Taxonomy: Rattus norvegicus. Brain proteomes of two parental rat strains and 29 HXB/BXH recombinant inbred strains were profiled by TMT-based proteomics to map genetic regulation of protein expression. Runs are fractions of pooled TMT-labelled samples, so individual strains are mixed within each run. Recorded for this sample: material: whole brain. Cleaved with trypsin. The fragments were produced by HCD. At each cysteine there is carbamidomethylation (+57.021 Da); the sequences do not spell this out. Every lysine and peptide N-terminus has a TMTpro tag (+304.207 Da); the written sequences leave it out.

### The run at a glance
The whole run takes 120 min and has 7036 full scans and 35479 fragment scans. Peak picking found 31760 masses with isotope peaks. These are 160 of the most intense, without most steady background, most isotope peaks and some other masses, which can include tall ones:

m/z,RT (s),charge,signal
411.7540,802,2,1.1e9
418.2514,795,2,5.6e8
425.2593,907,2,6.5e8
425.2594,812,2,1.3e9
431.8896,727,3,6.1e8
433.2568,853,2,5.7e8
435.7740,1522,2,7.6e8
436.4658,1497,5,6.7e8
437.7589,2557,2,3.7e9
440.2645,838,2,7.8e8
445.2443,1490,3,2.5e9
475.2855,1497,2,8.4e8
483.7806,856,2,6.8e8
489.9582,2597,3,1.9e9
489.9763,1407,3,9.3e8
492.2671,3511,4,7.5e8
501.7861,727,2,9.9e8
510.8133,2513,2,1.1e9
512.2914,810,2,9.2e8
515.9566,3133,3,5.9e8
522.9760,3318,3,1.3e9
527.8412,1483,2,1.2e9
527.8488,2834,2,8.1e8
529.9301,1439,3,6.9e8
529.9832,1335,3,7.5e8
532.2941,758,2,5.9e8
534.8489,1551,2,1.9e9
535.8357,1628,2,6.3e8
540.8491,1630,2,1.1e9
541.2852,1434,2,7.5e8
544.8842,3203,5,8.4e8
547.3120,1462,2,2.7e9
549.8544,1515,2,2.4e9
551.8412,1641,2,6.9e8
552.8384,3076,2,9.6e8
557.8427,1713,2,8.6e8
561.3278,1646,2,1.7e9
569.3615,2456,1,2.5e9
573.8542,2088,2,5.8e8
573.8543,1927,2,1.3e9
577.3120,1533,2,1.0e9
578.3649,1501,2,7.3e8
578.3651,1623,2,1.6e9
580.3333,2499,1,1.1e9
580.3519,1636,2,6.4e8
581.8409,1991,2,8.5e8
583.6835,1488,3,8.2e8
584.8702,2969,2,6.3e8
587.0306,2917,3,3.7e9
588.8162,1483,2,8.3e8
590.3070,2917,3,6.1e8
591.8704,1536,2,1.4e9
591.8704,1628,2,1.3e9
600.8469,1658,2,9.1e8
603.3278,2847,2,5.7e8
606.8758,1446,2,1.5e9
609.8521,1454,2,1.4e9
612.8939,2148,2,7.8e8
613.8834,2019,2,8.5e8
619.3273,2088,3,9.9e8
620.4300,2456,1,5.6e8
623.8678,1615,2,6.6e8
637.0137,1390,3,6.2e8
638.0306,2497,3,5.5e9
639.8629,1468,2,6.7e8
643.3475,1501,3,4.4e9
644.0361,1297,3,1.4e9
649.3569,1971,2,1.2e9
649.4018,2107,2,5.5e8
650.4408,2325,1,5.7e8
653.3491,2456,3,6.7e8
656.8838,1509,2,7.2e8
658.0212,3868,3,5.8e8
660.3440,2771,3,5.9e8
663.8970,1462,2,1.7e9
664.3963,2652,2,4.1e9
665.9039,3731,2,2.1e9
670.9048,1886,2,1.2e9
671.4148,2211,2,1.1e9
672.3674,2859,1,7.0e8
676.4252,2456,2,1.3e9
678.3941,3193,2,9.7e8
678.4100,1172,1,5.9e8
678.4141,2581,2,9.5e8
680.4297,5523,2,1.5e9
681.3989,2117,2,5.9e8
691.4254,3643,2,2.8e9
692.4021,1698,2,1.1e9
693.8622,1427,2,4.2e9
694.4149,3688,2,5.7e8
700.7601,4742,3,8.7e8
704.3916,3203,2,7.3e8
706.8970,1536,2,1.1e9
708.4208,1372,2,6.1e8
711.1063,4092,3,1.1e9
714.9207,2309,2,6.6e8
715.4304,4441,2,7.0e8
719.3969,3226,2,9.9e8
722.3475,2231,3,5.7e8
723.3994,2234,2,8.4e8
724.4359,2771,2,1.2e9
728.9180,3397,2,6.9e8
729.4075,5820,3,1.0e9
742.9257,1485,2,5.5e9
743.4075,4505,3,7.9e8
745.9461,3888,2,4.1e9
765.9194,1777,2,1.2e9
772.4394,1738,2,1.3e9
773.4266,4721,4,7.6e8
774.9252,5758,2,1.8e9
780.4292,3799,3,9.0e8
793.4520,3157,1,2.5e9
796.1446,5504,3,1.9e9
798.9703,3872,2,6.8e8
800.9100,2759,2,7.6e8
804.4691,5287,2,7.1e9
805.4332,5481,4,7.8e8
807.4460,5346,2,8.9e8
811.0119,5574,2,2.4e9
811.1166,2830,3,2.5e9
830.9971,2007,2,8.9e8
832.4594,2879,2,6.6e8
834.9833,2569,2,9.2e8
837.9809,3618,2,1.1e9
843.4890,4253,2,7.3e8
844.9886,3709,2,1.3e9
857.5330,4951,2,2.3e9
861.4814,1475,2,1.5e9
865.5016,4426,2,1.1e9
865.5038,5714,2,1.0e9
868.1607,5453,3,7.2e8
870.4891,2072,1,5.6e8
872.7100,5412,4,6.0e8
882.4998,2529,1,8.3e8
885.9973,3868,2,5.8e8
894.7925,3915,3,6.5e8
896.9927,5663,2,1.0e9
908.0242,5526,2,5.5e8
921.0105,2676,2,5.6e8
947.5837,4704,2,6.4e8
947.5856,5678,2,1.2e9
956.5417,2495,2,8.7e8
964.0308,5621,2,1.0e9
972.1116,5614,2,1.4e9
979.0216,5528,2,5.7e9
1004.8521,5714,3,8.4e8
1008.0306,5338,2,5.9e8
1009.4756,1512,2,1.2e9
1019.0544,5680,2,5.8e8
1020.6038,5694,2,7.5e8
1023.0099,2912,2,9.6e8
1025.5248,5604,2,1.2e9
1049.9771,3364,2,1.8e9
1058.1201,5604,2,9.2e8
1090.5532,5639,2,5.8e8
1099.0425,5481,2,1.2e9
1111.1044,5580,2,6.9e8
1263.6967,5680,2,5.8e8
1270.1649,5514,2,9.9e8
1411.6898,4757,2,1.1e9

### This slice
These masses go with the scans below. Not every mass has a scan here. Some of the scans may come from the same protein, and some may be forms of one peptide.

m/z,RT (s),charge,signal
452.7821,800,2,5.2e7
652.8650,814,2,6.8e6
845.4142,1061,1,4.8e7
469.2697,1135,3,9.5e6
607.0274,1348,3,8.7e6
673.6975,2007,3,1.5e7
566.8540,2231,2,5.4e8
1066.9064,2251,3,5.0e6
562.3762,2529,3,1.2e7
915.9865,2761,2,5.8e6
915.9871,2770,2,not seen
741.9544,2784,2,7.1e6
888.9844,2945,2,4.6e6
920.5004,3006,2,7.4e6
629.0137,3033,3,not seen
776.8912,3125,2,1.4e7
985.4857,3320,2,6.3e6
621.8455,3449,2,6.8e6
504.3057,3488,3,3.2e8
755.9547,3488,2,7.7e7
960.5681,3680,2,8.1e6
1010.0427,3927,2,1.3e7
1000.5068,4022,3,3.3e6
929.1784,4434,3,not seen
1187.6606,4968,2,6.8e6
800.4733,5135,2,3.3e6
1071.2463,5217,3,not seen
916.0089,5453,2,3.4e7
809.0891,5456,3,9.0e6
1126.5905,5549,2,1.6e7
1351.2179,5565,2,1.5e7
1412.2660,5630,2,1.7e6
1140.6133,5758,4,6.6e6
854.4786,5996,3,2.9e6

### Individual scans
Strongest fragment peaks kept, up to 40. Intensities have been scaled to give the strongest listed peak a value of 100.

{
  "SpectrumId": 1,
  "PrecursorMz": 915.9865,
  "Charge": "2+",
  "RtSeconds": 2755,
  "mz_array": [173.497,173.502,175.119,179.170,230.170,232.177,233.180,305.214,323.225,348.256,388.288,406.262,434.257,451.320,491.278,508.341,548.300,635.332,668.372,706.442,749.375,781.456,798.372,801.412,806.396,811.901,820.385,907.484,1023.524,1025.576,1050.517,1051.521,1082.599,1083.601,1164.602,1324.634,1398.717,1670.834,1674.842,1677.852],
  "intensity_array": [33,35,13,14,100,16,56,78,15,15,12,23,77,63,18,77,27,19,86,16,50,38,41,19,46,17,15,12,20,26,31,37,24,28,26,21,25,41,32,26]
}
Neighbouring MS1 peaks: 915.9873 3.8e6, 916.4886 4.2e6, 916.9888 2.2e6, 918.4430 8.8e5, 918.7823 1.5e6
Annotated peaks: y1 at 451.320 | y2 at 508.341 | y3 at 668.372 | y4 at 781.456 | y6 at 1025.576 | y7 at 1082.599 | b1 at 434.257 | b2 at 491.278 | b3 at 548.300 | b4 at 635.332 | b5 at 749.375 | b6 at 806.396 | b8 at 1050.517 | a1 at 406.262 | intact tag at 305.214 | b8 13C at 1051.521 | y7 13C at 1083.601
Suggested sequence: EGGSNGPFLCGK
Confidence in the match: very strong, 99%
From: N-acetylgalactosamine-6-sulfatase (Galns, Q32KJ6)

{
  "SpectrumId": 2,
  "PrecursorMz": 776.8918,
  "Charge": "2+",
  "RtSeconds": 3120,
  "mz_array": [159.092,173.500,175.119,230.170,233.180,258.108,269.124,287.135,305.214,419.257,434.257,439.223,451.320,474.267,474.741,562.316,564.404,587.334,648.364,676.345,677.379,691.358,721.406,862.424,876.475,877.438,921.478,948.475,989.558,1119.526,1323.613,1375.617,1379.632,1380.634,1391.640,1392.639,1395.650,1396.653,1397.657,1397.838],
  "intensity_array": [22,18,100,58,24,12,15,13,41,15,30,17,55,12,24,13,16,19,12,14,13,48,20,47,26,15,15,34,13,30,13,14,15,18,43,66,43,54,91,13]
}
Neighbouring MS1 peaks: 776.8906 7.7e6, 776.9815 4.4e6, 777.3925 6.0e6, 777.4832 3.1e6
Annotated peaks: y1 at 175.119 | y4 at 474.267 | y6 at 676.345 | y7 at 862.424 | y9 at 1119.526 | b1 at 434.257 | b2 at 562.316 | b3 at 691.358 | b4 at 877.438 | b5 at 948.475 | y2-NH3 at 287.135 | imm. W at 159.092 | intact tag at 305.214
Suggested sequence: EQEWAMAVER
Confidence in the match: very strong, 99%
From: Inositol polyphosphate 5-phosphatase OCRL (Ocrl, D3ZGS3)

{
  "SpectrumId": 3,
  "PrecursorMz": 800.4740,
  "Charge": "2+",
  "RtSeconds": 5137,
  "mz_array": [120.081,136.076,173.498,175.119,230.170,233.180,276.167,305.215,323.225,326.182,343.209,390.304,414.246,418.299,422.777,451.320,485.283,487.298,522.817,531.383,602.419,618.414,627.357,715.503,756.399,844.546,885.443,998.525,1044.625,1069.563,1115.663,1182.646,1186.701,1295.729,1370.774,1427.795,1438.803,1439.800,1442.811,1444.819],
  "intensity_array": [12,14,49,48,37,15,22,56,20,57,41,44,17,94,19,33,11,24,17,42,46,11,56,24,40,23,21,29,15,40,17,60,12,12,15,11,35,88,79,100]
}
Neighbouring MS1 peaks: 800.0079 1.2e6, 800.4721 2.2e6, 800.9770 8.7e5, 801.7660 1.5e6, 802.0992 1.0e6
Annotated peaks: y1 at 175.119 | y3 at 343.209 | y4 at 414.246 | y5 at 485.283 | y7 at 627.357 | y8 at 756.399 | y9 at 885.443 | y10 at 998.525 | y11 at 1069.563 | y12 at 1182.646 | b1 at 418.299 | b2 at 531.383 | b3 at 602.419 | b4 at 715.503 | b5 at 844.546 | b7 at 1044.625 | b8 at 1115.663 | b9 at 1186.701 | y3-NH3 at 326.182 | a1 at 390.304 | intact tag at 305.215
Suggested sequence: LLALEEAAAAPAR
Confidence in the match: very strong, 99%
From: E3 ubiquitin-protein ligase RNF187 (Rnf187, D3Z8N2)

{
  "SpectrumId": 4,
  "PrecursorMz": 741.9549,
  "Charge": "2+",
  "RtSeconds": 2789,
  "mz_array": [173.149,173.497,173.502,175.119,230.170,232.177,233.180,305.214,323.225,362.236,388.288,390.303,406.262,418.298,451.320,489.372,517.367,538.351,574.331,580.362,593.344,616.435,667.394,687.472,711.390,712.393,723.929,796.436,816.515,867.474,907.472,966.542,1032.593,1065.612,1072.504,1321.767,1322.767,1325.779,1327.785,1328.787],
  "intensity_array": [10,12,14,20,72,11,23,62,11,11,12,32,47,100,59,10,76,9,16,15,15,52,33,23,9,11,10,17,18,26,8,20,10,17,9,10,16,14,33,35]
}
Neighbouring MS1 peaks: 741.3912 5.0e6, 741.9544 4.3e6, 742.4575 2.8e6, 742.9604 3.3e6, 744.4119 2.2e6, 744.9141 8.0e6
Annotated peaks: y1 at 451.320 | y2 at 580.362 | y3 at 667.394 | y4 at 796.436 | y5 at 867.474 | y6 at 966.542 | y7 at 1065.612 | b1 at 418.298 | b2 at 517.367 | b3 at 616.435 | b4 at 687.472 | b5 at 816.515 | b7 at 1032.593 | a1 at 390.303 | a2 at 489.372 | intact tag at 305.214
Suggested sequence: LVVAESEK
Confidence in the match: very strong, 99%
From: Nuclear mitotic apparatus protein 1 (Numa1, F1LW91)

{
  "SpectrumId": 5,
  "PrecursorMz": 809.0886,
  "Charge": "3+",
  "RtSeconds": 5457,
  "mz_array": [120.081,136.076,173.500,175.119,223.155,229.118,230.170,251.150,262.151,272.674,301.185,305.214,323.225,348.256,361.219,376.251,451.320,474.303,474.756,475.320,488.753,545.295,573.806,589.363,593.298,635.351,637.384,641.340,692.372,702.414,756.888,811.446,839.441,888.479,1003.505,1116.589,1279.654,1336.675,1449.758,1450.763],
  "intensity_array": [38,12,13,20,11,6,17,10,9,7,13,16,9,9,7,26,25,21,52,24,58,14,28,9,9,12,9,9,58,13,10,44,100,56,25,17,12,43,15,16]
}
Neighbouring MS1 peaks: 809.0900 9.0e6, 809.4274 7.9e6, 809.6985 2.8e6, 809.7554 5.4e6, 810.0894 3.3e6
Annotated peaks: y1 at 175.119 | y2 at 262.151 | y3 at 361.219 | y4 at 474.303 | y6 at 702.414 | y8 at 888.479 | y9 at 1003.505 | y10 at 1116.589 | y11 at 1279.654 | y12 at 1336.675 | y13 at 1449.758 | b1 at 376.251 | b2 at 475.320 | b3 at 635.351 | b4 at 692.372 | b5 at 839.441 | b6++ at 488.753 | b7++ at 545.295 | b8++ at 573.806 | a1 at 348.256 | a5 at 811.446 | int. HL-CO at 223.155 | int. LD at 229.118 | int. HL at 251.150 | imm. F at 120.081 | imm. Y at 136.076 | intact tag at 305.214 | y13 13C at 1450.763
Suggested sequence: AVCGFHLGYLDGEVELVSR
Confidence in the match: very strong, 99%
From: Synaptic vesicle membrane protein VAT-1 homolog (Vat1, Q3MIE4)

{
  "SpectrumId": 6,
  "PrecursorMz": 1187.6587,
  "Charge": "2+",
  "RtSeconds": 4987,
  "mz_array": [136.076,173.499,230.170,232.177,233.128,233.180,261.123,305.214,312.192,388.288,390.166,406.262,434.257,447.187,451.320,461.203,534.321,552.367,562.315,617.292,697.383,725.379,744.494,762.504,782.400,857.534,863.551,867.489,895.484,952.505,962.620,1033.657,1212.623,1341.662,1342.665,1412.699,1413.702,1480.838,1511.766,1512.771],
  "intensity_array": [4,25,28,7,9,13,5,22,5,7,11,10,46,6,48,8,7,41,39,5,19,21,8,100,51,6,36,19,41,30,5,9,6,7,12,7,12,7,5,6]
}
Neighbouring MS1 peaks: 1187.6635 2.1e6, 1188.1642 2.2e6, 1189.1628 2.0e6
Annotated peaks: y1 at 451.320 | y2 at 552.367 | y4 at 762.504 | y5 at 863.551 | y6 at 962.620 | y7 at 1033.657 | b1 at 434.257 | b2 at 562.315 | b3 at 725.379 | b4 at 782.400 | b5 at 895.484 | b6 at 952.505 | b8 at 1212.623 | b9 at 1341.662 | b10 at 1412.699 | b11 at 1511.766 | y4-H2O at 744.494 | a1 at 406.262 | a2 at 534.321 | a3 at 697.383 | a5 at 867.489 | int. PY-CO at 233.128 | int. PY at 261.123 | int. TPL at 312.192 | int. PYE at 390.166 | int. GPYE at 447.187 | int. PYEA at 461.203 | imm. Y at 136.076 | intact tag at 305.214 | b10 13C at 1413.702 | b11 13C at 1512.771
Suggested sequence: EQYGLGPYEAVTPLTK
Confidence in the match: very strong, 99%
From: TP53-binding protein 1 (Tp53bp1, F1M842)

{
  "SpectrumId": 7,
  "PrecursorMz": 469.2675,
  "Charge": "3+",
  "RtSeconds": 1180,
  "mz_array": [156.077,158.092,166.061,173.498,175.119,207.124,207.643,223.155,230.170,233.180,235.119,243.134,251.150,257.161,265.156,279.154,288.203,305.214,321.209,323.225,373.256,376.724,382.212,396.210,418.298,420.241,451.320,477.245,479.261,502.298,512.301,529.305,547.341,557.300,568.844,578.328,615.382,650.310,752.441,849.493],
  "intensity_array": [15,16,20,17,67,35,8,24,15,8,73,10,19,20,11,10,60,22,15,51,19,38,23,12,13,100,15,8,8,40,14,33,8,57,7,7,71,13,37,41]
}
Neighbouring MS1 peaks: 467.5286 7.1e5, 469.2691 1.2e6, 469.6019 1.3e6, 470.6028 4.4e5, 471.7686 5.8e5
Annotated peaks: y1 at 175.119 | y3 at 373.256 | y4 at 502.298 | y5 at 615.382 | y6 at 752.441 | y6++ at 376.724 | y7 at 849.493 | b1 at 420.241 | b2 at 557.300 | b2++ at 279.154 | b4++ at 396.210 | y1-NH3 at 158.092 | y2-NH3 at 257.161 | a2 at 529.305 | int. HP-CO at 207.124 | int. HI-CO at 223.155 | int. HP at 235.119 | int. IE at 243.134 | int. HI at 251.150 | int. PHIE at 477.245 | int. HIEV at 479.261 | intact tag at 305.214
Suggested sequence: DHPHIEVVR
Confidence in the match: very strong, 99%
From: a variant or close relative of Ryanodine receptor 2 (Ryr2, B0LPN4)

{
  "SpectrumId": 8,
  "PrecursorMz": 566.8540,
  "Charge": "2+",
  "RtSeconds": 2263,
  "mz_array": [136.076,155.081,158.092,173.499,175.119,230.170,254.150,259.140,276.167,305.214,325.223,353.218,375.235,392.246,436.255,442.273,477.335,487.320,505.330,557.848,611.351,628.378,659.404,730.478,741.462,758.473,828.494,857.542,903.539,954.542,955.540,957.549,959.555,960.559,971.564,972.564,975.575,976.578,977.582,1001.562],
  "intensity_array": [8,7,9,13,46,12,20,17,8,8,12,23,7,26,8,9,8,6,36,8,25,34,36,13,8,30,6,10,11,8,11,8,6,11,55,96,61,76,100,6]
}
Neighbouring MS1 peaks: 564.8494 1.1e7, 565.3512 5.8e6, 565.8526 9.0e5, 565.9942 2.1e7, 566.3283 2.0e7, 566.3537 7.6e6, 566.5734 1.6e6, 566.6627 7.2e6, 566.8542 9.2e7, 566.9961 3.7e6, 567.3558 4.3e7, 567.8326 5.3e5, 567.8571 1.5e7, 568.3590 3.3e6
Annotated peaks: y1 at 175.119 | y2 at 276.167 | y3 at 375.235 | y6 at 628.378 | y7 at 741.462 | b1 at 392.246 | b2 at 505.330 | b4 at 659.404 | b5 at 758.473 | b6 at 857.542 | y1-NH3 at 158.092 | y2-NH3 at 259.140 | y6-NH3 at 611.351 | b2-H2O at 487.320 | a2 at 477.335 | a5 at 730.478 | parent-H2O++ at 557.848 | int. PGV at 254.150 | int. PGVV at 353.218 | intact tag at 305.214
Suggested sequence: SLPGVVTR
Confidence in the match: very strong, 99%
From: Isocitrate dehydrogenase [NAD] subunit gamma 1, mitochondrial (Idh3g, P41565)

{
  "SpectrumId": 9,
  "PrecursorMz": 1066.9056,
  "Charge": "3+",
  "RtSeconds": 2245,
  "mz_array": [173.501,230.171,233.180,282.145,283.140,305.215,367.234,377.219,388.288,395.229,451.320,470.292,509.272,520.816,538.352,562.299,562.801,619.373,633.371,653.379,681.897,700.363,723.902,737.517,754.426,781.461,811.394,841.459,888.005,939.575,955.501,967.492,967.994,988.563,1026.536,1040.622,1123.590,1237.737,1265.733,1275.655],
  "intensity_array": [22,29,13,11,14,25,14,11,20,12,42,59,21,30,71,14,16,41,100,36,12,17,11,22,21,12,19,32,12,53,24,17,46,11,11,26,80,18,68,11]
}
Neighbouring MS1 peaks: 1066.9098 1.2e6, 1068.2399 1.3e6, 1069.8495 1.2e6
Annotated peaks: y1 at 451.320 | y2 at 538.352 | y3 at 653.379 | y4 at 754.426 | y5 at 841.459 | y6 at 955.501 | y7 at 1026.536 | y8 at 1123.590 | y8++ at 562.299 | y16++ at 967.492 | b1 at 737.517 | b3 at 939.575 | b3++ at 470.292 | b4 at 1040.622 | b4++ at 520.816 | b6 at 1265.733 | b6++ at 633.371 | b7++ at 681.897 | a6 at 1237.737 | int. PPS at 282.145 | int. PAN at 283.140 | int. PPSL at 395.229 | int. PPSLN at 509.272 | intact tag at 305.215 | y8++ 13C at 562.801
Suggested sequence: KSDTPQPPSLNSSQPANSTDSK
Confidence in the match: very strong, 99%
From: SH3 and multiple ankyrin repeat domains protein 2 (Shank2, Q9QX74)

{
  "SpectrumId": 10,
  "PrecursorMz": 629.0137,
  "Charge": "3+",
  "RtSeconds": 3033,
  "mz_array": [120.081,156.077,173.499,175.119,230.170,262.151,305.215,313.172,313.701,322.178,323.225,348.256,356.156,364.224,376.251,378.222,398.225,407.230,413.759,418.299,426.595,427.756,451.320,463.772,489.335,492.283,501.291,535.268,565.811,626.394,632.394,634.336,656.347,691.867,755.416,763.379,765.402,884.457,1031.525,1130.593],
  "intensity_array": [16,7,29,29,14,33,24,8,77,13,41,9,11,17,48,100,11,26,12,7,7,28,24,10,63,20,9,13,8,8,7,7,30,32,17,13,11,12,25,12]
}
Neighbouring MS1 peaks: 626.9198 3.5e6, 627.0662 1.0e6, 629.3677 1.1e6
Annotated peaks: y1 at 175.119 | y6 at 656.347 | y7 at 755.416 | y8 at 884.457 | y9 at 1031.525 | y10 at 1130.593 | b1 at 376.251 | b2 at 489.335 | b3 at 626.394 | b3++ at 313.701 | b4++ at 378.222 | b5++ at 427.756 | b6++ at 501.291 | b7++ at 565.811 | b6-H2O++ at 492.283 | a1 at 348.256 | imm. F at 120.081 | intact tag at 305.215
Suggested sequence: AIHEVFEVGVTSHR
Confidence in the match: very strong, 99%
From: Ras-related GTP-binding protein (Rragc, A0ABK0LH83)

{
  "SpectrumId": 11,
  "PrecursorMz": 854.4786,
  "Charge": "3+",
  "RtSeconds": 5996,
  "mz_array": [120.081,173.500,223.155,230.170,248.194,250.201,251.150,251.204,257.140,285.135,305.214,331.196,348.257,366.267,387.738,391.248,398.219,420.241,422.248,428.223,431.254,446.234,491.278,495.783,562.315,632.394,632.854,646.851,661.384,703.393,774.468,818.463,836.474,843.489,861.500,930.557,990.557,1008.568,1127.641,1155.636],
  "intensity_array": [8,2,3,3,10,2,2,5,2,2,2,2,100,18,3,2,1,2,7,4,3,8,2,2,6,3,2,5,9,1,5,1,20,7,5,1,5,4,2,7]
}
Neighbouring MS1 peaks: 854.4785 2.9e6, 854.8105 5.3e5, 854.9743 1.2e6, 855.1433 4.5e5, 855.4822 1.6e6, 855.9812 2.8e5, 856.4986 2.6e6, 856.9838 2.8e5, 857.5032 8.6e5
Annotated peaks: b3 at 632.394 | b6 at 930.557 | imm. F at 120.081 | intact tag at 305.214
Suggested sequence: VLDIANVLFHLEQVEHPQR
Confidence in the match: weak, 60%
From: Ryanodine receptor 2 (Ryr2, B0LPN4), if the peptide is right

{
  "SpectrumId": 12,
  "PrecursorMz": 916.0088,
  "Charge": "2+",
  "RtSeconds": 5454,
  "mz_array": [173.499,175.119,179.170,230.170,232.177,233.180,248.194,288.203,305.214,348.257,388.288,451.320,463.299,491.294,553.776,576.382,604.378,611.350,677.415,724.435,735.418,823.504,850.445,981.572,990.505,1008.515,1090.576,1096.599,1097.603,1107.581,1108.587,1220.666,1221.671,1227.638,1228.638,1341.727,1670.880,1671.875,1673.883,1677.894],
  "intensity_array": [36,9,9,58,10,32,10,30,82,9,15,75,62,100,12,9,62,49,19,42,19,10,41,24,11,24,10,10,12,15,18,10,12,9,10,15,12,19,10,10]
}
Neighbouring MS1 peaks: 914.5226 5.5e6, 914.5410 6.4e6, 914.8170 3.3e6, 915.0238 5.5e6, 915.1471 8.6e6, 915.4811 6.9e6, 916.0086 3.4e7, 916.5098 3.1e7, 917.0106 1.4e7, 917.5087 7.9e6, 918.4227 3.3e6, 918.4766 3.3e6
Annotated peaks: y1 at 451.320 | y2 at 611.350 | y3 at 724.435 | y4 at 823.504 | y6 at 981.572 | y7 at 1096.599 | y8 at 1227.638 | b1 at 491.294 | b2 at 604.378 | b3 at 735.418 | b4 at 850.445 | b6 at 1008.515 | b7 at 1107.581 | b8 at 1220.666 | b6-H2O at 990.505 | a1 at 463.299 | a2 at 576.382 | intact tag at 305.214 | y7 13C at 1097.603 | b7 13C at 1108.587 | b8 13C at 1221.671 | y8 13C at 1228.638
Suggested sequence: WLMDGTVLCK
Confidence in the match: very strong, 99%
From: Transgelin-3 (Tagln3, P37805)

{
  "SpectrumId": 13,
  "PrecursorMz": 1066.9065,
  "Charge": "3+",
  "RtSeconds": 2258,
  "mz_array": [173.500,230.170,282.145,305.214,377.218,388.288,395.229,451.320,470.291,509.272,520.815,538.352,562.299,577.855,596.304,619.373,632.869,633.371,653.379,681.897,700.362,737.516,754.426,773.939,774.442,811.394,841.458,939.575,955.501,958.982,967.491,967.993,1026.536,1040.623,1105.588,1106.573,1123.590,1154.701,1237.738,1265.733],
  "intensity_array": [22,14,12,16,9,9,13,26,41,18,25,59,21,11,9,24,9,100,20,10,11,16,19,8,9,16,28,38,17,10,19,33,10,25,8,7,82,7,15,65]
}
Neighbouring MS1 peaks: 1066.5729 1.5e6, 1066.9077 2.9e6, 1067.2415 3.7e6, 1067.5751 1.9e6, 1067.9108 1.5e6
Same precursor as scan 9 and at about the same time. Recurring here: scan 9's y3, y4, y5, y6, y7, y8, y8++ and y16++.
Annotated peaks: y1 at 451.320 | y2 at 538.352 | y3 at 653.379 | y4 at 754.426 | y5 at 841.458 | y6 at 955.501 | y7 at 1026.536 | y8 at 1123.590 | y8++ at 562.299 | y16++ at 967.491 | b1 at 737.516 | b3 at 939.575 | b3++ at 470.291 | b4 at 1040.623 | b4++ at 520.815 | b6 at 1265.733 | b6++ at 633.371 | b7++ at 681.897 | b9++ at 773.939 | y8-H2O at 1105.588 | y8-NH3 at 1106.573 | y16-NH3++ at 958.982 | a6 at 1237.738 | int. PPS at 282.145 | int. PPSL at 395.229 | int. PPSLN at 509.272 | int. PPSLNS at 596.304 | intact tag at 305.214 | b9++ 13C at 774.442 | y16++ 13C at 967.993
Suggested sequence: KSDTPQPPSLNSSQPANSTDSK
Confidence in the match: very strong, 99%
From: SH3 and multiple ankyrin repeat domains protein 2 (Shank2, Q9QX74)

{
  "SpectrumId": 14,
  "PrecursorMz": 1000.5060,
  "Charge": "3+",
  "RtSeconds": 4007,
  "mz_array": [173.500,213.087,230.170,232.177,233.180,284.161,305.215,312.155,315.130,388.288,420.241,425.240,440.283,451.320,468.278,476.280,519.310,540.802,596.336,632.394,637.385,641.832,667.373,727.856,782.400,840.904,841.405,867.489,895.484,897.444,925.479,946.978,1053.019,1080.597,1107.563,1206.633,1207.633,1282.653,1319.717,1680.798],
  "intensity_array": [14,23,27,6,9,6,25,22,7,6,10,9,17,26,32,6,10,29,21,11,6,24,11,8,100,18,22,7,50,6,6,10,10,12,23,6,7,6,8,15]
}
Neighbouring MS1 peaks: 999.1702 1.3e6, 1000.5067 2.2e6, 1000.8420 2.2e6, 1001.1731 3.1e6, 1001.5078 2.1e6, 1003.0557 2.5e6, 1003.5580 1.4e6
Annotated peaks: y1 at 451.320 | y5++ at 476.280 | y6 at 1080.597 | y6++ at 540.802 | y8 at 1282.653 | y8++ at 641.832 | y10++ at 727.856 | y12 at 1680.798 | y12++ at 840.904 | y13++ at 897.444 | y14++ at 946.978 | y16++ at 1053.019 | b1 at 468.278 | b2 at 596.336 | b3 at 667.373 | b4 at 782.400 | b5 at 895.484 | b7 at 1107.563 | b8 at 1206.633 | b9 at 1319.717 | a1 at 440.283 | a5 at 867.489 | int. PD at 213.087 | int. PDV at 312.155 | int. QAD at 315.130 | int. IPDV at 425.240 | intact tag at 305.215 | y12++ 13C at 841.405 | b8 13C at 1207.633
Suggested sequence: YQADIPDVLPEGDSDEREQSK
Confidence in the match: very strong, 99%
From: Metastasis associated 1 family, member 3 (Mta3, A0A0G2JTK6)

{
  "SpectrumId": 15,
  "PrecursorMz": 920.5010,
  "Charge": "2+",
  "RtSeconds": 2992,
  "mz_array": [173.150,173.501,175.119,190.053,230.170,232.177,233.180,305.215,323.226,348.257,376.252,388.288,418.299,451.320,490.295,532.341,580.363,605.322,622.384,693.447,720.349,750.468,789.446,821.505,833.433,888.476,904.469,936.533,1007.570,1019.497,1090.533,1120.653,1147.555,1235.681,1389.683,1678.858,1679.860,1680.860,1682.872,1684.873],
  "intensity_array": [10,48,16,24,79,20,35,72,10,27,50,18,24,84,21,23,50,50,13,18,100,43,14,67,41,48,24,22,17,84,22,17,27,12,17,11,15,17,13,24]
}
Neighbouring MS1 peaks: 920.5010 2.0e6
Annotated peaks: y1 at 451.320 | y2 at 580.363 | y3 at 693.447 | y4 at 750.468 | y5 at 821.505 | y6 at 936.533 | y7 at 1007.570 | y8 at 1120.653 | y9 at 1235.681 | b1 at 376.252 | b2 at 490.295 | b3 at 605.322 | b4 at 720.349 | b5 at 833.433 | b6 at 904.469 | b7 at 1019.497 | b8 at 1090.533 | b9 at 1147.555 | b11 at 1389.683 | a1 at 348.257 | intact tag at 305.215
Suggested sequence: ANDDLADAGLEK
Confidence in the match: very strong, 99%
From: Ras-related GTP-binding protein (Rragc, A0ABK0LH83)

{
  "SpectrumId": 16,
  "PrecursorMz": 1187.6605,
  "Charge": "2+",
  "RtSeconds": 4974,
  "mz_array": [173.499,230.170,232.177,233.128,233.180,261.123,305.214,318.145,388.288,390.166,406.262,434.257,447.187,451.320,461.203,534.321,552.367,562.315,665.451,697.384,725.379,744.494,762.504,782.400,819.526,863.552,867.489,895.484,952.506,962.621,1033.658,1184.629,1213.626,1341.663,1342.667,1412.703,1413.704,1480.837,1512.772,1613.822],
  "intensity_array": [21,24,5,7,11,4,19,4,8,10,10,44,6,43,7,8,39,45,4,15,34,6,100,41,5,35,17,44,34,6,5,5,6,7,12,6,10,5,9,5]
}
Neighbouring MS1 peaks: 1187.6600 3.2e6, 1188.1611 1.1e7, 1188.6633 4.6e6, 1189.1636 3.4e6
Same precursor as scan 6 and at about the same time. Recurring here: scan 6's b9, b10, y1, y2, y4, y5, y6 and y7.
Annotated peaks: y1 at 451.320 | y2 at 552.367 | y3 at 665.451 | y4 at 762.504 | y5 at 863.552 | y6 at 962.621 | y7 at 1033.658 | b1 at 434.257 | b2 at 562.315 | b3 at 725.379 | b4 at 782.400 | b5 at 895.484 | b6 at 952.506 | b9 at 1341.663 | b10 at 1412.703 | y4-H2O at 744.494 | a1 at 406.262 | a2 at 534.321 | a3 at 697.384 | a5 at 867.489 | int. PY-CO at 233.128 | int. PY at 261.123 | int. GPY at 318.145 | int. PYE at 390.166 | int. GPYE at 447.187 | int. PYEA at 461.203 | intact tag at 305.214 | b10 13C at 1413.704
Suggested sequence: EQYGLGPYEAVTPLTK
Confidence in the match: very strong, 99%
From: TP53-binding protein 1 (Tp53bp1, F1M842)

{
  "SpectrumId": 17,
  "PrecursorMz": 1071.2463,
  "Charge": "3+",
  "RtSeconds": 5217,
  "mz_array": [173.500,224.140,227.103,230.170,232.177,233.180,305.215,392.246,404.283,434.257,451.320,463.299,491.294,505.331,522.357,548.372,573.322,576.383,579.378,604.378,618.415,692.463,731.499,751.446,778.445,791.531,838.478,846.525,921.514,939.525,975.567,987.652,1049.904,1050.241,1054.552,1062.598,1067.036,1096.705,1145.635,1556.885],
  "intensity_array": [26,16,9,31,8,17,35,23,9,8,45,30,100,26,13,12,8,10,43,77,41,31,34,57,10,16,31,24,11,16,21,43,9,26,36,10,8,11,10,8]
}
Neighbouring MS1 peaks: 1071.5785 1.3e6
Annotated peaks: y1 at 451.320 | y2 at 522.357 | y3 at 579.378 | y4 at 692.463 | y5 at 791.531 | y7 at 987.652 | b1 at 392.246 | b2 at 505.331 | b3 at 618.415 | b4 at 731.499 | b5 at 846.525 | b6 at 975.567 | b7 at 1062.598 | b8-H2O at 1145.635 | parent-CH4SO+++ at 1049.904 | intact tag at 305.215 | parent-CH4SO+++ 13C at 1050.241
Suggested sequence: SILIDESTQATEPECM[Oxidation]VPVVLGAK
Confidence in the match: strong, 90%
From: Regulator of nonsense transcripts 1 (Upf1, A0A0U1RS25)

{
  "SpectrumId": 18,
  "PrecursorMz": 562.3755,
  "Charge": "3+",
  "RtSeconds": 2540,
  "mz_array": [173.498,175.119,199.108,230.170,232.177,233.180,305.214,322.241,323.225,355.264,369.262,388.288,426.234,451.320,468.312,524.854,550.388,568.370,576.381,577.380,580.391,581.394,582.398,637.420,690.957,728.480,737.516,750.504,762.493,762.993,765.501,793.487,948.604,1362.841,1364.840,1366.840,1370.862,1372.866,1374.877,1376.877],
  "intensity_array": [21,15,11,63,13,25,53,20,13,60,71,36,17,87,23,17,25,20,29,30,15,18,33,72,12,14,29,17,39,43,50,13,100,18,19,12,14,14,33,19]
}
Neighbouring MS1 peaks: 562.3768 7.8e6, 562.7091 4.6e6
Annotated peaks: y1 at 451.320 | y2 at 550.388 | y3 at 637.420 | y4 at 750.504 | y6 at 948.604 | b1 at 737.516 | b1++ at 369.262 | b3++ at 468.312 | b4++ at 524.854 | b5++ at 568.370 | intact tag at 305.214
Suggested sequence: KPTISVK
Confidence in the match: very strong, 99%
From: ATP-binding cassette sub-family A member 2 (Abca2, Q9ESR9)

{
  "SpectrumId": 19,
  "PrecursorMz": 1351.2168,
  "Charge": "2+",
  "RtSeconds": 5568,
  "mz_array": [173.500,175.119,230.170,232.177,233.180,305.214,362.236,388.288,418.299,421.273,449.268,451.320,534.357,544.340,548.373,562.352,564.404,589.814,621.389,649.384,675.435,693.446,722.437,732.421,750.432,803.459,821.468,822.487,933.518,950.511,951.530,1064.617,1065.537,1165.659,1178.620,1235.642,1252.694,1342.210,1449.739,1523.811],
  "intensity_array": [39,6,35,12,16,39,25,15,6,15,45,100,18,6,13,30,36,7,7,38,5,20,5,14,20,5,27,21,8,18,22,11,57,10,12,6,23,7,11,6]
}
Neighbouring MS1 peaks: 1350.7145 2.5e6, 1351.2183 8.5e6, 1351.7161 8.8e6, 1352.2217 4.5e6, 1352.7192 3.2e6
Annotated peaks: y1 at 451.320 | y2 at 564.404 | y3 at 693.446 | y4 at 822.487 | y5 at 951.530 | y6 at 1064.617 | y7 at 1165.659 | y8 at 1252.694 | y11 at 1523.811 | b1 at 362.236 | b2 at 449.268 | b3 at 562.352 | b4 at 649.384 | b5 at 750.432 | b6 at 821.468 | b7 at 950.511 | b8 at 1065.537 | b9 at 1178.620 | b10 at 1235.642 | b12 at 1449.739 | y3-H2O at 675.435 | y5-H2O at 933.518 | b3-H2O at 544.340 | b5-H2O at 732.421 | b6-H2O at 803.459 | a2 at 421.273 | a3 at 534.357 | a4 at 621.389 | a5 at 722.437 | parent-H2O++ at 1342.210 | intact tag at 305.214
Suggested sequence: GSLSTAEDLGDVSTLEEELK
Confidence in the match: very strong, 99%
From: DDHD domain containing 2 (Ddhd2, D3ZJ91)

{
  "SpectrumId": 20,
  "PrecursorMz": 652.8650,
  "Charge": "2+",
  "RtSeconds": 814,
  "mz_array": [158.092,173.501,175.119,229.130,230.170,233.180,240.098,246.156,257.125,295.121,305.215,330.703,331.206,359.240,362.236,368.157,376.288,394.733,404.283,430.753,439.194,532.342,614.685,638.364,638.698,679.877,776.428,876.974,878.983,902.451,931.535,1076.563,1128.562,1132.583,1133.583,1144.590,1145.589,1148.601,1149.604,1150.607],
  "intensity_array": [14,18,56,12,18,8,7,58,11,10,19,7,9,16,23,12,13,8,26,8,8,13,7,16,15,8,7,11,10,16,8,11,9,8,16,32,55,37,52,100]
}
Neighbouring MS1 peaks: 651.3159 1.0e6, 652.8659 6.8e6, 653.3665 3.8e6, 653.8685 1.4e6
Annotated peaks: y1 at 175.119 | y2 at 246.156 | b1 at 404.283 | b2 at 532.342 | y1-NH3 at 158.092 | y2-NH3 at 229.130 | a1 at 376.288 | intact tag at 305.215
Suggested sequence: VQQQAAEAR
Confidence in the match: very strong, 99%
From: Large ribosomal subunit protein mL64 (Gadd45gip1, Q5XJW2)

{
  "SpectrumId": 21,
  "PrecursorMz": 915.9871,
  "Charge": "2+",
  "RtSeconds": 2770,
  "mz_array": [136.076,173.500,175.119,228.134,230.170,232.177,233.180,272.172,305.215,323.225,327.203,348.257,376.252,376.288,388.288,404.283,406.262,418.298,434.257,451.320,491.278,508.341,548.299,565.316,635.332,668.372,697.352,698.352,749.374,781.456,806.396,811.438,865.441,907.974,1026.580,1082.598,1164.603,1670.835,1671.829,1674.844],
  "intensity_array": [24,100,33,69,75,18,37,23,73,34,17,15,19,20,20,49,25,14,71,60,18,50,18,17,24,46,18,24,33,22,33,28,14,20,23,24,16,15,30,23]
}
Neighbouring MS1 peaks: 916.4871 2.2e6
The same precursor as scan 1 and at about the same time. Shared peaks include that scan's b4, b5, b6, y1, y2, y3, y4 and y7.
Annotated peaks: y1 at 451.320 | y2 at 508.341 | y3 at 668.372 | y4 at 781.456 | y7 at 1082.598 | b1 at 434.257 | b2 at 491.278 | b3 at 548.299 | b4 at 635.332 | b5 at 749.374 | b6 at 806.396 | a1 at 406.262 | intact tag at 305.215
Suggested sequence: EGGSNGPFLCGK
Confidence in the match: very strong, 99%
From: N-acetylgalactosamine-6-sulfatase (Galns, Q32KJ6)

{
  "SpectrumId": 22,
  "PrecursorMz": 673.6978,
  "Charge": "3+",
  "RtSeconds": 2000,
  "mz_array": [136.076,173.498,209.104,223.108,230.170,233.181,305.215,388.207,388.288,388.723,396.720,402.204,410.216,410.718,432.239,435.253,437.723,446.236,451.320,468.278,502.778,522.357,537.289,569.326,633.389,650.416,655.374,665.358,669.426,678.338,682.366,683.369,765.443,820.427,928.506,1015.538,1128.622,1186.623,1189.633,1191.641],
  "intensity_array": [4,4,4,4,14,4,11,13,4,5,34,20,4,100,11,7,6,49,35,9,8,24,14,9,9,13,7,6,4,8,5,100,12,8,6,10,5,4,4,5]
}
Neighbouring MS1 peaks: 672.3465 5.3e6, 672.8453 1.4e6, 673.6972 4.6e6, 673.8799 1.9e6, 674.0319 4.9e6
Annotated peaks: y1 at 451.320 | y2 at 522.357 | y3 at 650.416 | y4 at 765.443 | y5 at 928.506 | y6 at 1015.538 | y7 at 1128.622 | b1 at 468.278 | b2 at 569.326 | b3 at 683.369 | b4 at 820.427 | b4++ at 410.718 | b5++ at 446.236 | b6++ at 502.778 | y3-NH3 at 633.389 | b3-H2O at 665.358 | b4-NH3++ at 402.204 | b5-NH3++ at 437.723 | b7-H2O++ at 537.289 | a3 at 655.374 | int. HA at 209.104 | imm. Y at 136.076 | intact tag at 305.215
Suggested sequence: YTNHALSYDQAK
Confidence in the match: very strong, 99%
From: Exo/endonuclease G (Exog, A0ABK0LY75)

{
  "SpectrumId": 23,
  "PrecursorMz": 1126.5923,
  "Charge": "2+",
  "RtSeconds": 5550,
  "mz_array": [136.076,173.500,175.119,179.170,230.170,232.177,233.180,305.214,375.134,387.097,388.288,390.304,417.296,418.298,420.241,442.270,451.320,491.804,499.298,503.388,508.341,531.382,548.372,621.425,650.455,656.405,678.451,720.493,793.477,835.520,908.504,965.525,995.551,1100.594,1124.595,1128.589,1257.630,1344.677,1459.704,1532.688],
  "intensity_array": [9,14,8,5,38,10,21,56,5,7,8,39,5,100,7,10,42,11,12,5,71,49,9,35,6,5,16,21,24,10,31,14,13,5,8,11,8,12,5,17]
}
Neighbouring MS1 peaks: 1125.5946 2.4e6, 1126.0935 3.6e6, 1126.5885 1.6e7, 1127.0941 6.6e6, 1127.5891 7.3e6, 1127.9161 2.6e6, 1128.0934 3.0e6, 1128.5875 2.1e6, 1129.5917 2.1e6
Annotated peaks: y1 at 451.320 | y2 at 508.341 | y3 at 621.425 | y4 at 720.493 | y5 at 835.520 | y6 at 995.551 | y7 at 1124.595 | y9 at 1344.677 | y10 at 1459.704 | b1 at 418.298 | b2 at 531.382 | b3 at 678.451 | b4 at 793.477 | b5 at 908.504 | b6 at 965.525 | b7 at 1128.589 | b8 at 1257.630 | b10 at 1532.688 | a1 at 390.304 | a2 at 503.388 | a3 at 650.455 | a7 at 1100.594 | int. CDV at 375.134 | imm. Y at 136.076 | intact tag at 305.214
Suggested sequence: LLFDDGYECDVLGK
Confidence in the match: very strong, 99%
From: TP53-binding protein 1 (Tp53bp1, F1M842)

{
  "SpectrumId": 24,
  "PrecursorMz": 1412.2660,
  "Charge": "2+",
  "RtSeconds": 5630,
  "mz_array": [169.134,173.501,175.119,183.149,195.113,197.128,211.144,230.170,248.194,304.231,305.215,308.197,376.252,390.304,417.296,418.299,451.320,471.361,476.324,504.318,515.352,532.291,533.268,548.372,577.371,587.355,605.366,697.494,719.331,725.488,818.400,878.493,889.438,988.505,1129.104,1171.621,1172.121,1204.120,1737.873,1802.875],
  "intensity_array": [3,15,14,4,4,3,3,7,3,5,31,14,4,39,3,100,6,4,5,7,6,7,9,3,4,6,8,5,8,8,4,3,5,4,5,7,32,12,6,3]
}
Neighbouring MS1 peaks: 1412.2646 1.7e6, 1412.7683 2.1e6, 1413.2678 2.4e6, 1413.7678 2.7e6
Annotated peaks: y1 at 175.119 | y5 at 533.268 | y7 at 719.331 | y8 at 818.400 | y9 at 889.438 | y10 at 988.505 | b1 at 418.299 | b2 at 515.352 | b4 at 725.488 | y19-CH4SO at 1737.873 | a1 at 390.304 | a4 at 697.494 | int. PV-CO at 169.134 | int. PL-CO at 183.149 | int. PP at 195.113 | int. PV at 197.128 | int. PL at 211.144 | int. PPL at 308.197 | int. PPLPV at 504.318 | int. PPLPVT at 605.366 | intact tag at 305.215
Suggested sequence: LPPLPVTPGM[Oxidation]EGAGVVVAVGEGVSDR
Confidence in the match: strong, 90%
From: Synaptic vesicle membrane protein VAT-1 homolog (Vat1, Q3MIE4)

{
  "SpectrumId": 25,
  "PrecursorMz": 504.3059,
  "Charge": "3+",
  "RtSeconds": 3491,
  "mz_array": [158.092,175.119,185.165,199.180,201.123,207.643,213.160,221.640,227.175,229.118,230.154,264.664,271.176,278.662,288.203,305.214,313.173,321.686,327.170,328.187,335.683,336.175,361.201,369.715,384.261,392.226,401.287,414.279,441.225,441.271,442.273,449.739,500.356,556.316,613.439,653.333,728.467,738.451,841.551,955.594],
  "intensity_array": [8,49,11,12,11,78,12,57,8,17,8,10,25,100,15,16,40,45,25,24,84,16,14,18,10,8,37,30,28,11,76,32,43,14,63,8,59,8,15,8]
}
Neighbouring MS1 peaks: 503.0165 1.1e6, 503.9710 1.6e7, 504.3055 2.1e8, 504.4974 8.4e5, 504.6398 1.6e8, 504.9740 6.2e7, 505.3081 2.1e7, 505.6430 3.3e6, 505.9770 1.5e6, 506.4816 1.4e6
Annotated peaks: y1 at 175.119 | y2 at 288.203 | y3 at 401.287 | y4 at 500.356 | y5 at 613.439 | y6 at 728.467 | y7 at 841.551 | y8 at 955.594 | b1 at 442.273 | b1++ at 221.640 | b2 at 556.316 | b2++ at 278.662 | b3++ at 335.683 | b4++ at 392.226 | b5++ at 449.739 | y1-NH3 at 158.092 | y2-NH3 at 271.176 | y3-NH3 at 384.261 | b3-NH3 at 653.333 | b3-NH3++ at 327.170 | b5-NH3++ at 441.225 | a1 at 414.279 | int. LV-CO at 185.165 | int. II-CO at 199.180 | int. LD-CO at 201.123 | int. LV at 213.160 | int. II at 227.175 | int. LD at 229.118 | int. DLV at 328.187 | int. LDLV at 441.271 | intact tag at 305.214
Suggested sequence: HNNLDLVIIR
Confidence in the match: very strong, 99%
From: Isocitrate dehydrogenase [NAD] subunit beta, mitochondrial (Idh3B, Q68FX0)

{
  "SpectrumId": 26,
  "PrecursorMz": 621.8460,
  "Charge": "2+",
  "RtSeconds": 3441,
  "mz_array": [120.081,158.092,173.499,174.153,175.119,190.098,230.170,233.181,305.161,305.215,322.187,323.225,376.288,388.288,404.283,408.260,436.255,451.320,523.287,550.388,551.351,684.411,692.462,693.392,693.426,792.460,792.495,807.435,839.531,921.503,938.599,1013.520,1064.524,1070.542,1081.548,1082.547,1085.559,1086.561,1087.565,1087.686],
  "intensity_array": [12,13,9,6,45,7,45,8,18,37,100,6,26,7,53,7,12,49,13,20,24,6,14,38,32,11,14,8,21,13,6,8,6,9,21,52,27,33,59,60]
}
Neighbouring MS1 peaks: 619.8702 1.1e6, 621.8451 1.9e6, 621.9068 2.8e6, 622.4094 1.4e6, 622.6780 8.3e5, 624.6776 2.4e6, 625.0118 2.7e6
Annotated peaks: y1 at 175.119 | y2 at 322.187 | y7 at 807.435 | b1 at 436.255 | b2 at 523.287 | b4 at 693.392 | b5 at 792.460 | b6 at 921.503 | y1-NH3 at 158.092 | y2-NH3 at 305.161 | a1 at 408.260 | imm. F at 120.081 | intact tag at 305.215
Suggested sequence: MSVAVEFR
Confidence in the match: very strong, 99%
From: Transcriptional activator protein Pur-alpha (Fragments) (Pura, P86252)

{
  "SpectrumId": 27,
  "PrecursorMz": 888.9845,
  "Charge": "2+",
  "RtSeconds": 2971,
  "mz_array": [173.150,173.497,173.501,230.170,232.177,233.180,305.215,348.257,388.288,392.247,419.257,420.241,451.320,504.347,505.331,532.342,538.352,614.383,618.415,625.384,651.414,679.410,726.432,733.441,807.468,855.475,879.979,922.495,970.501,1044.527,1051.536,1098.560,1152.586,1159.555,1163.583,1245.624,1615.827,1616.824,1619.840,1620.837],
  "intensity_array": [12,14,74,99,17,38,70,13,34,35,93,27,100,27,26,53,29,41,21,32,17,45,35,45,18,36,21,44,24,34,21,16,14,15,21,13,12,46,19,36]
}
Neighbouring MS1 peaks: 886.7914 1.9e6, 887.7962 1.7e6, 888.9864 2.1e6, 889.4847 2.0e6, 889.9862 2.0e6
Annotated peaks: y1 at 451.320 | y2 at 538.352 | y3 at 625.384 | y4 at 726.432 | y5 at 855.475 | y6 at 970.501 | y7 at 1098.560 | y8 at 1245.624 | b1 at 419.257 | b2 at 532.342 | b3 at 679.410 | b4 at 807.468 | b5 at 922.495 | b6 at 1051.536 | b7 at 1152.586 | a2 at 504.347 | a3 at 651.414 | parent-H2O++ at 879.979 | intact tag at 305.215
Suggested sequence: NLFQDETSSK
Confidence in the match: very strong, 99%
From: Zinc finger protein 483 (Zfp483, A6KDV6)

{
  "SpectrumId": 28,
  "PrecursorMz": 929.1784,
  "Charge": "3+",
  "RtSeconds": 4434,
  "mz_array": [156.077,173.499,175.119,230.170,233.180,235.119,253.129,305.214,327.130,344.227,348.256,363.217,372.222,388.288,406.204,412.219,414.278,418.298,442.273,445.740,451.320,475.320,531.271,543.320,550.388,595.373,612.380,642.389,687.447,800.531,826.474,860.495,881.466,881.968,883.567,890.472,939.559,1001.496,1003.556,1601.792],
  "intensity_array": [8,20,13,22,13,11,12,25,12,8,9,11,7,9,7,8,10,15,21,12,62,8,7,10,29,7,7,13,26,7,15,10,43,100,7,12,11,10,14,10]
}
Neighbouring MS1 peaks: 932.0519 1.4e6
Annotated peaks: y1 at 451.320 | y2 at 550.388 | y3 at 687.447 | y3++ at 344.227 | y4 at 800.531 | b1 at 442.273 | b2 at 543.320 | b3 at 642.389 | b4++ at 372.222 | b5 at 890.472 | b5++ at 445.740 | b6 at 1003.556 | y5-CH4SO at 883.567 | b4-H2O++ at 363.217 | b5-CH4SO at 826.474 | b6-CH4SO at 939.559 | a1 at 414.278 | int. PGDG at 327.130 | intact tag at 305.214
Suggested sequence: HTVTM[Oxidation]IPGDGIGPELM[Oxidation]LHVK
Confidence in the match: very strong, 98%
From: Isocitrate dehydrogenase [NAD] subunit gamma 1, mitochondrial (Idh3g, P41565)

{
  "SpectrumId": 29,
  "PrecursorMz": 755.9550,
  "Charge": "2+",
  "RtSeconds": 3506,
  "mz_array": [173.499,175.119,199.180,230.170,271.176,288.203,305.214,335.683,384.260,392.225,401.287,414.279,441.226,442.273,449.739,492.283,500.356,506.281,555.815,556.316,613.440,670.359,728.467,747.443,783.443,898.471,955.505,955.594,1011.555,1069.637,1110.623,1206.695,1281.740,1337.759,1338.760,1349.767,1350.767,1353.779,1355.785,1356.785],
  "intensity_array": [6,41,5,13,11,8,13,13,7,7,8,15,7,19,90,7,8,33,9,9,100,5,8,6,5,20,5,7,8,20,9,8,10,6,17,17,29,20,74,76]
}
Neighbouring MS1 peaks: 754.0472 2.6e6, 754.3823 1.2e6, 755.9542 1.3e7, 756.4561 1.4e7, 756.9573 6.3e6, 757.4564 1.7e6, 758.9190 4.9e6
The same neutral mass as scan 25, at another charge and at about the same time. The peaks in common include that scan's b5++, y1, y2, y3, y4, y5, y6 and y8.
Annotated peaks: y1 at 175.119 | y2 at 288.203 | y3 at 401.287 | y4 at 500.356 | y5 at 613.440 | y6 at 728.467 | y8 at 955.594 | y9 at 1069.637 | b1 at 442.273 | b2 at 556.316 | b3 at 670.359 | b4 at 783.443 | b5 at 898.471 | b5++ at 449.739 | b6 at 1011.555 | b6++ at 506.281 | b7 at 1110.623 | b7++ at 555.815 | y2-NH3 at 271.176 | y3-NH3 at 384.260 | b5-NH3++ at 441.226 | a1 at 414.279 | parent-NH3++ at 747.443 | intact tag at 305.214
Suggested sequence: HNNLDLVIIR
Confidence in the match: very strong, 99%
From: Isocitrate dehydrogenase [NAD] subunit beta, mitochondrial (Idh3B, Q68FX0)

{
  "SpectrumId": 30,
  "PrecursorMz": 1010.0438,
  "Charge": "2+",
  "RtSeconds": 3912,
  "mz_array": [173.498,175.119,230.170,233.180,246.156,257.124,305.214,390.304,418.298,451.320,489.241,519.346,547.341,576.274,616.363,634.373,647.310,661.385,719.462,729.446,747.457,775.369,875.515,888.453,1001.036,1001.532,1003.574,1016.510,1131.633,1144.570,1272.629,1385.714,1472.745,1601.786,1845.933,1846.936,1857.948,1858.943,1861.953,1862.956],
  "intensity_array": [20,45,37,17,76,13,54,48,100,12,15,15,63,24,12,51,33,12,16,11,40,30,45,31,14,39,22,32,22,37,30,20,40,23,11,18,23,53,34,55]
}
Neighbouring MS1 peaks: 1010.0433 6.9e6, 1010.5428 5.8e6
Annotated peaks: y1 at 175.119 | y2 at 246.156 | y4 at 489.241 | y5 at 576.274 | y6 at 647.310 | y7 at 775.369 | y8 at 888.453 | y9 at 1016.510 | y10 at 1144.570 | y11 at 1272.629 | y12 at 1385.714 | y13 at 1472.745 | y14 at 1601.786 | b1 at 418.298 | b2 at 547.341 | b3 at 634.373 | b4 at 747.457 | b5 at 875.515 | b6 at 1003.574 | b7 at 1131.633 | b3-H2O at 616.363 | b4-H2O at 729.446 | a1 at 390.304 | a2 at 519.346 | a4 at 719.462 | parent-H2O++ at 1001.036 | parent-NH3++ at 1001.532 | int. QQ at 257.124 | intact tag at 305.214
Suggested sequence: LESLQQQLQASNEAR
Confidence in the match: very strong, 99%
From: Nuclear mitotic apparatus protein 1 (Numa1, F1LW91)

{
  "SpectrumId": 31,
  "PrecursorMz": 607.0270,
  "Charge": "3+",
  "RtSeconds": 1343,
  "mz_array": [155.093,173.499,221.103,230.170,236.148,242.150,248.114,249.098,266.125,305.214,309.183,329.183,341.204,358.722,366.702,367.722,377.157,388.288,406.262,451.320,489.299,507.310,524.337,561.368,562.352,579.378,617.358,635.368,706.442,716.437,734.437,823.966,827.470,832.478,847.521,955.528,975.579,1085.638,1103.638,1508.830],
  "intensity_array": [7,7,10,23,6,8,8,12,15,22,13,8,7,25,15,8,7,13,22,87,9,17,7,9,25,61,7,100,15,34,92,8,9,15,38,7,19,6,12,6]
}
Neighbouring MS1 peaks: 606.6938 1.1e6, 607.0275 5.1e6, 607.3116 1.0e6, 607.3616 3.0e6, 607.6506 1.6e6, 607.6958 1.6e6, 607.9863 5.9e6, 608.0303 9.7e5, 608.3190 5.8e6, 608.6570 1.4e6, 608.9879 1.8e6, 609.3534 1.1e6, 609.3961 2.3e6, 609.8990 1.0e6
Annotated peaks: y1 at 451.320 | y2 at 579.378 | y3 at 716.437 | y3++ at 358.722 | y6 at 1085.638 | b1 at 406.262 | b2 at 507.310 | b3 at 635.368 | b4 at 734.437 | b5 at 847.521 | b6 at 975.579 | b7 at 1103.638 | y2-H2O at 561.368 | y2-NH3 at 562.352 | y4-NH3 at 827.470 | y5-NH3 at 955.528 | b2-H2O at 489.299 | b3-H2O at 617.358 | a4 at 706.442 | int. IQ at 242.150 | int. QH at 266.125 | int. TQV at 329.183 | intact tag at 305.214
Suggested sequence: TTQVIQQHQK
Confidence in the match: very strong, 99%
From: N-acetylgalactosamine-6-sulfatase (Galns, Q32KJ6)

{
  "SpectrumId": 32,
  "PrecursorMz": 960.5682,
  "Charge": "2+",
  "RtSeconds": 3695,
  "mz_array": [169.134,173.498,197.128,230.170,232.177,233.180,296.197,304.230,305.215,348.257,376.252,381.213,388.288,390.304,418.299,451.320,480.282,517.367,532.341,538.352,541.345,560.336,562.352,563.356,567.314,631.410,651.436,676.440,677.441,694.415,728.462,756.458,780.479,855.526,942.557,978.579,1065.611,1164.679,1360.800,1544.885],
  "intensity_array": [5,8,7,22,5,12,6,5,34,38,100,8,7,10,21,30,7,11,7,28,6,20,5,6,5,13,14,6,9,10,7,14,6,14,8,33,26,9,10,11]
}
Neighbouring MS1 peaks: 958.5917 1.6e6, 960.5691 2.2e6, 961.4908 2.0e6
Annotated peaks: y1 at 451.320 | y2 at 538.352 | y3 at 651.436 | y4 at 780.479 | y6 at 978.579 | y7 at 1065.611 | y8 at 1164.679 | y10 at 1360.800 | y12 at 1544.885 | b1 at 376.252 | b3 at 560.336 | b5 at 756.458 | b6 at 855.526 | b7 at 942.557 | a1 at 348.257 | a3 at 532.341 | a5 at 728.462 | int. PV-CO at 169.134 | int. PV at 197.128 | int. PVV at 296.197 | int. PSPV at 381.213 | int. PSPVV at 480.282 | int. PSPVVS at 567.314 | intact tag at 305.215
Suggested sequence: APSPVVSPTELSK
Confidence in the match: very strong, 99%
From: SH3 and multiple ankyrin repeat domains protein 2 (Shank2, Q9QX74)

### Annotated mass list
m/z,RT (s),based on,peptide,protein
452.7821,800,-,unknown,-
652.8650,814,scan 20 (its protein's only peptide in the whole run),VQQQAAEAR,Gadd45gip1 (rests on one peptide)
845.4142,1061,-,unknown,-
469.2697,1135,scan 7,DHPHIEVVR,a variant or close relative of Ryr2
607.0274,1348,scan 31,TTQVIQQHQK,Galns
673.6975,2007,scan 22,YTNHALSYDQAK,Exog
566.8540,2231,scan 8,SLPGVVTR,Idh3g
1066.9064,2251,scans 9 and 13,KSDTPQPPSLNSSQPANSTDSK,Shank2
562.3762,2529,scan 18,KPTISVK,Abca2
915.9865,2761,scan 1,EGGSNGPFLCGK,Galns
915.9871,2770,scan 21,EGGSNGPFLCGK,Galns
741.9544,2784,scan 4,LVVAESEK,Numa1
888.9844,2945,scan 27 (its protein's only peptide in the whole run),NLFQDETSSK,Zfp483 (rests on one peptide)
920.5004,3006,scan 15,ANDDLADAGLEK,Rragc
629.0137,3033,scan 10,AIHEVFEVGVTSHR,Rragc
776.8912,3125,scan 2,EQEWAMAVER,Ocrl
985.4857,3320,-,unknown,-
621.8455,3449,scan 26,MSVAVEFR,Pura
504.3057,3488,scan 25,HNNLDLVIIR,Idh3B
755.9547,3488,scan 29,HNNLDLVIIR,Idh3B
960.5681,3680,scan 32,APSPVVSPTELSK,Shank2
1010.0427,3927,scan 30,LESLQQQLQASNEAR,Numa1
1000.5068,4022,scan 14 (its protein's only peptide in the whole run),YQADIPDVLPEGDSDEREQSK,Mta3 (rests on one peptide)
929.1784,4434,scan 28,HTVTM[Oxidation]IPGDGIGPELM[Oxidation]LHVK,Idh3g
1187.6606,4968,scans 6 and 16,EQYGLGPYEAVTPLTK,Tp53bp1
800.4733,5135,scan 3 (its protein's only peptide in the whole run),LLALEEAAAAPAR,Rnf187 (rests on one peptide)
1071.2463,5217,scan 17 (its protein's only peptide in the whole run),SILIDESTQATEPECM[Oxidation]VPVVLGAK,Upf1 (rests on one peptide)
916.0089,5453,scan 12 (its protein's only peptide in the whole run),WLMDGTVLCK,Tagln3 (rests on one peptide)
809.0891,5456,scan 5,AVCGFHLGYLDGEVELVSR,Vat1
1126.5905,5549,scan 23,LLFDDGYECDVLGK,Tp53bp1
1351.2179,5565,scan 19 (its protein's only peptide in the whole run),GSLSTAEDLGDVSTLEEELK,Ddhd2 (rests on one peptide)
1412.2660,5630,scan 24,LPPLPVTPGM[Oxidation]EGAGVVVAVGEGVSDR,Vat1
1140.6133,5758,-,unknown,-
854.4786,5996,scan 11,VLDIANVLFHLEQVEHPQR (uncertain),"Ryr2, if the peptide is right"

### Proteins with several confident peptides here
- Scans 1, 21 and 31: 2 peptides of N-acetylgalactosamine-6-sulfatase (Galns, Q32KJ6). These scans cover residues 301-312 and 470-479 of its 524 residues.
- Scans 4 and 30: 2 peptides of Nuclear mitotic apparatus protein 1 (Numa1, F1LW91). These scans cover residues 611-625 and 1248-1255 of its 2106 residues.
- Scans 5 and 24: 2 peptides of Synaptic vesicle membrane protein VAT-1 homolog (Vat1, Q3MIE4). These scans cover residues 114-139 and 333-351 of its 404 residues.
- Scans 6, 16 and 23: 2 peptides of TP53-binding protein 1 (Tp53bp1, F1M842). These scans cover residues 1517-1530 and 1598-1613 of its 1972 residues.
- Scans 8 and 28: 2 peptides of Isocitrate dehydrogenase [NAD] subunit gamma 1, mitochondrial (Idh3g, P41565). These scans cover residues 55-74 and 150-157 of its 393 residues.
- Scans 9, 13 and 32: 2 peptides of SH3 and multiple ankyrin repeat domains protein 2 (Shank2, Q9QX74). These scans cover residues 1067-1088 and 1332-1344 of its 1474 residues.
- Scans 10 and 15: 2 peptides of Ras-related GTP-binding protein (Rragc, A0ABK0LH83). These scans cover residues 233-244 and 396-409 of its 433 residues.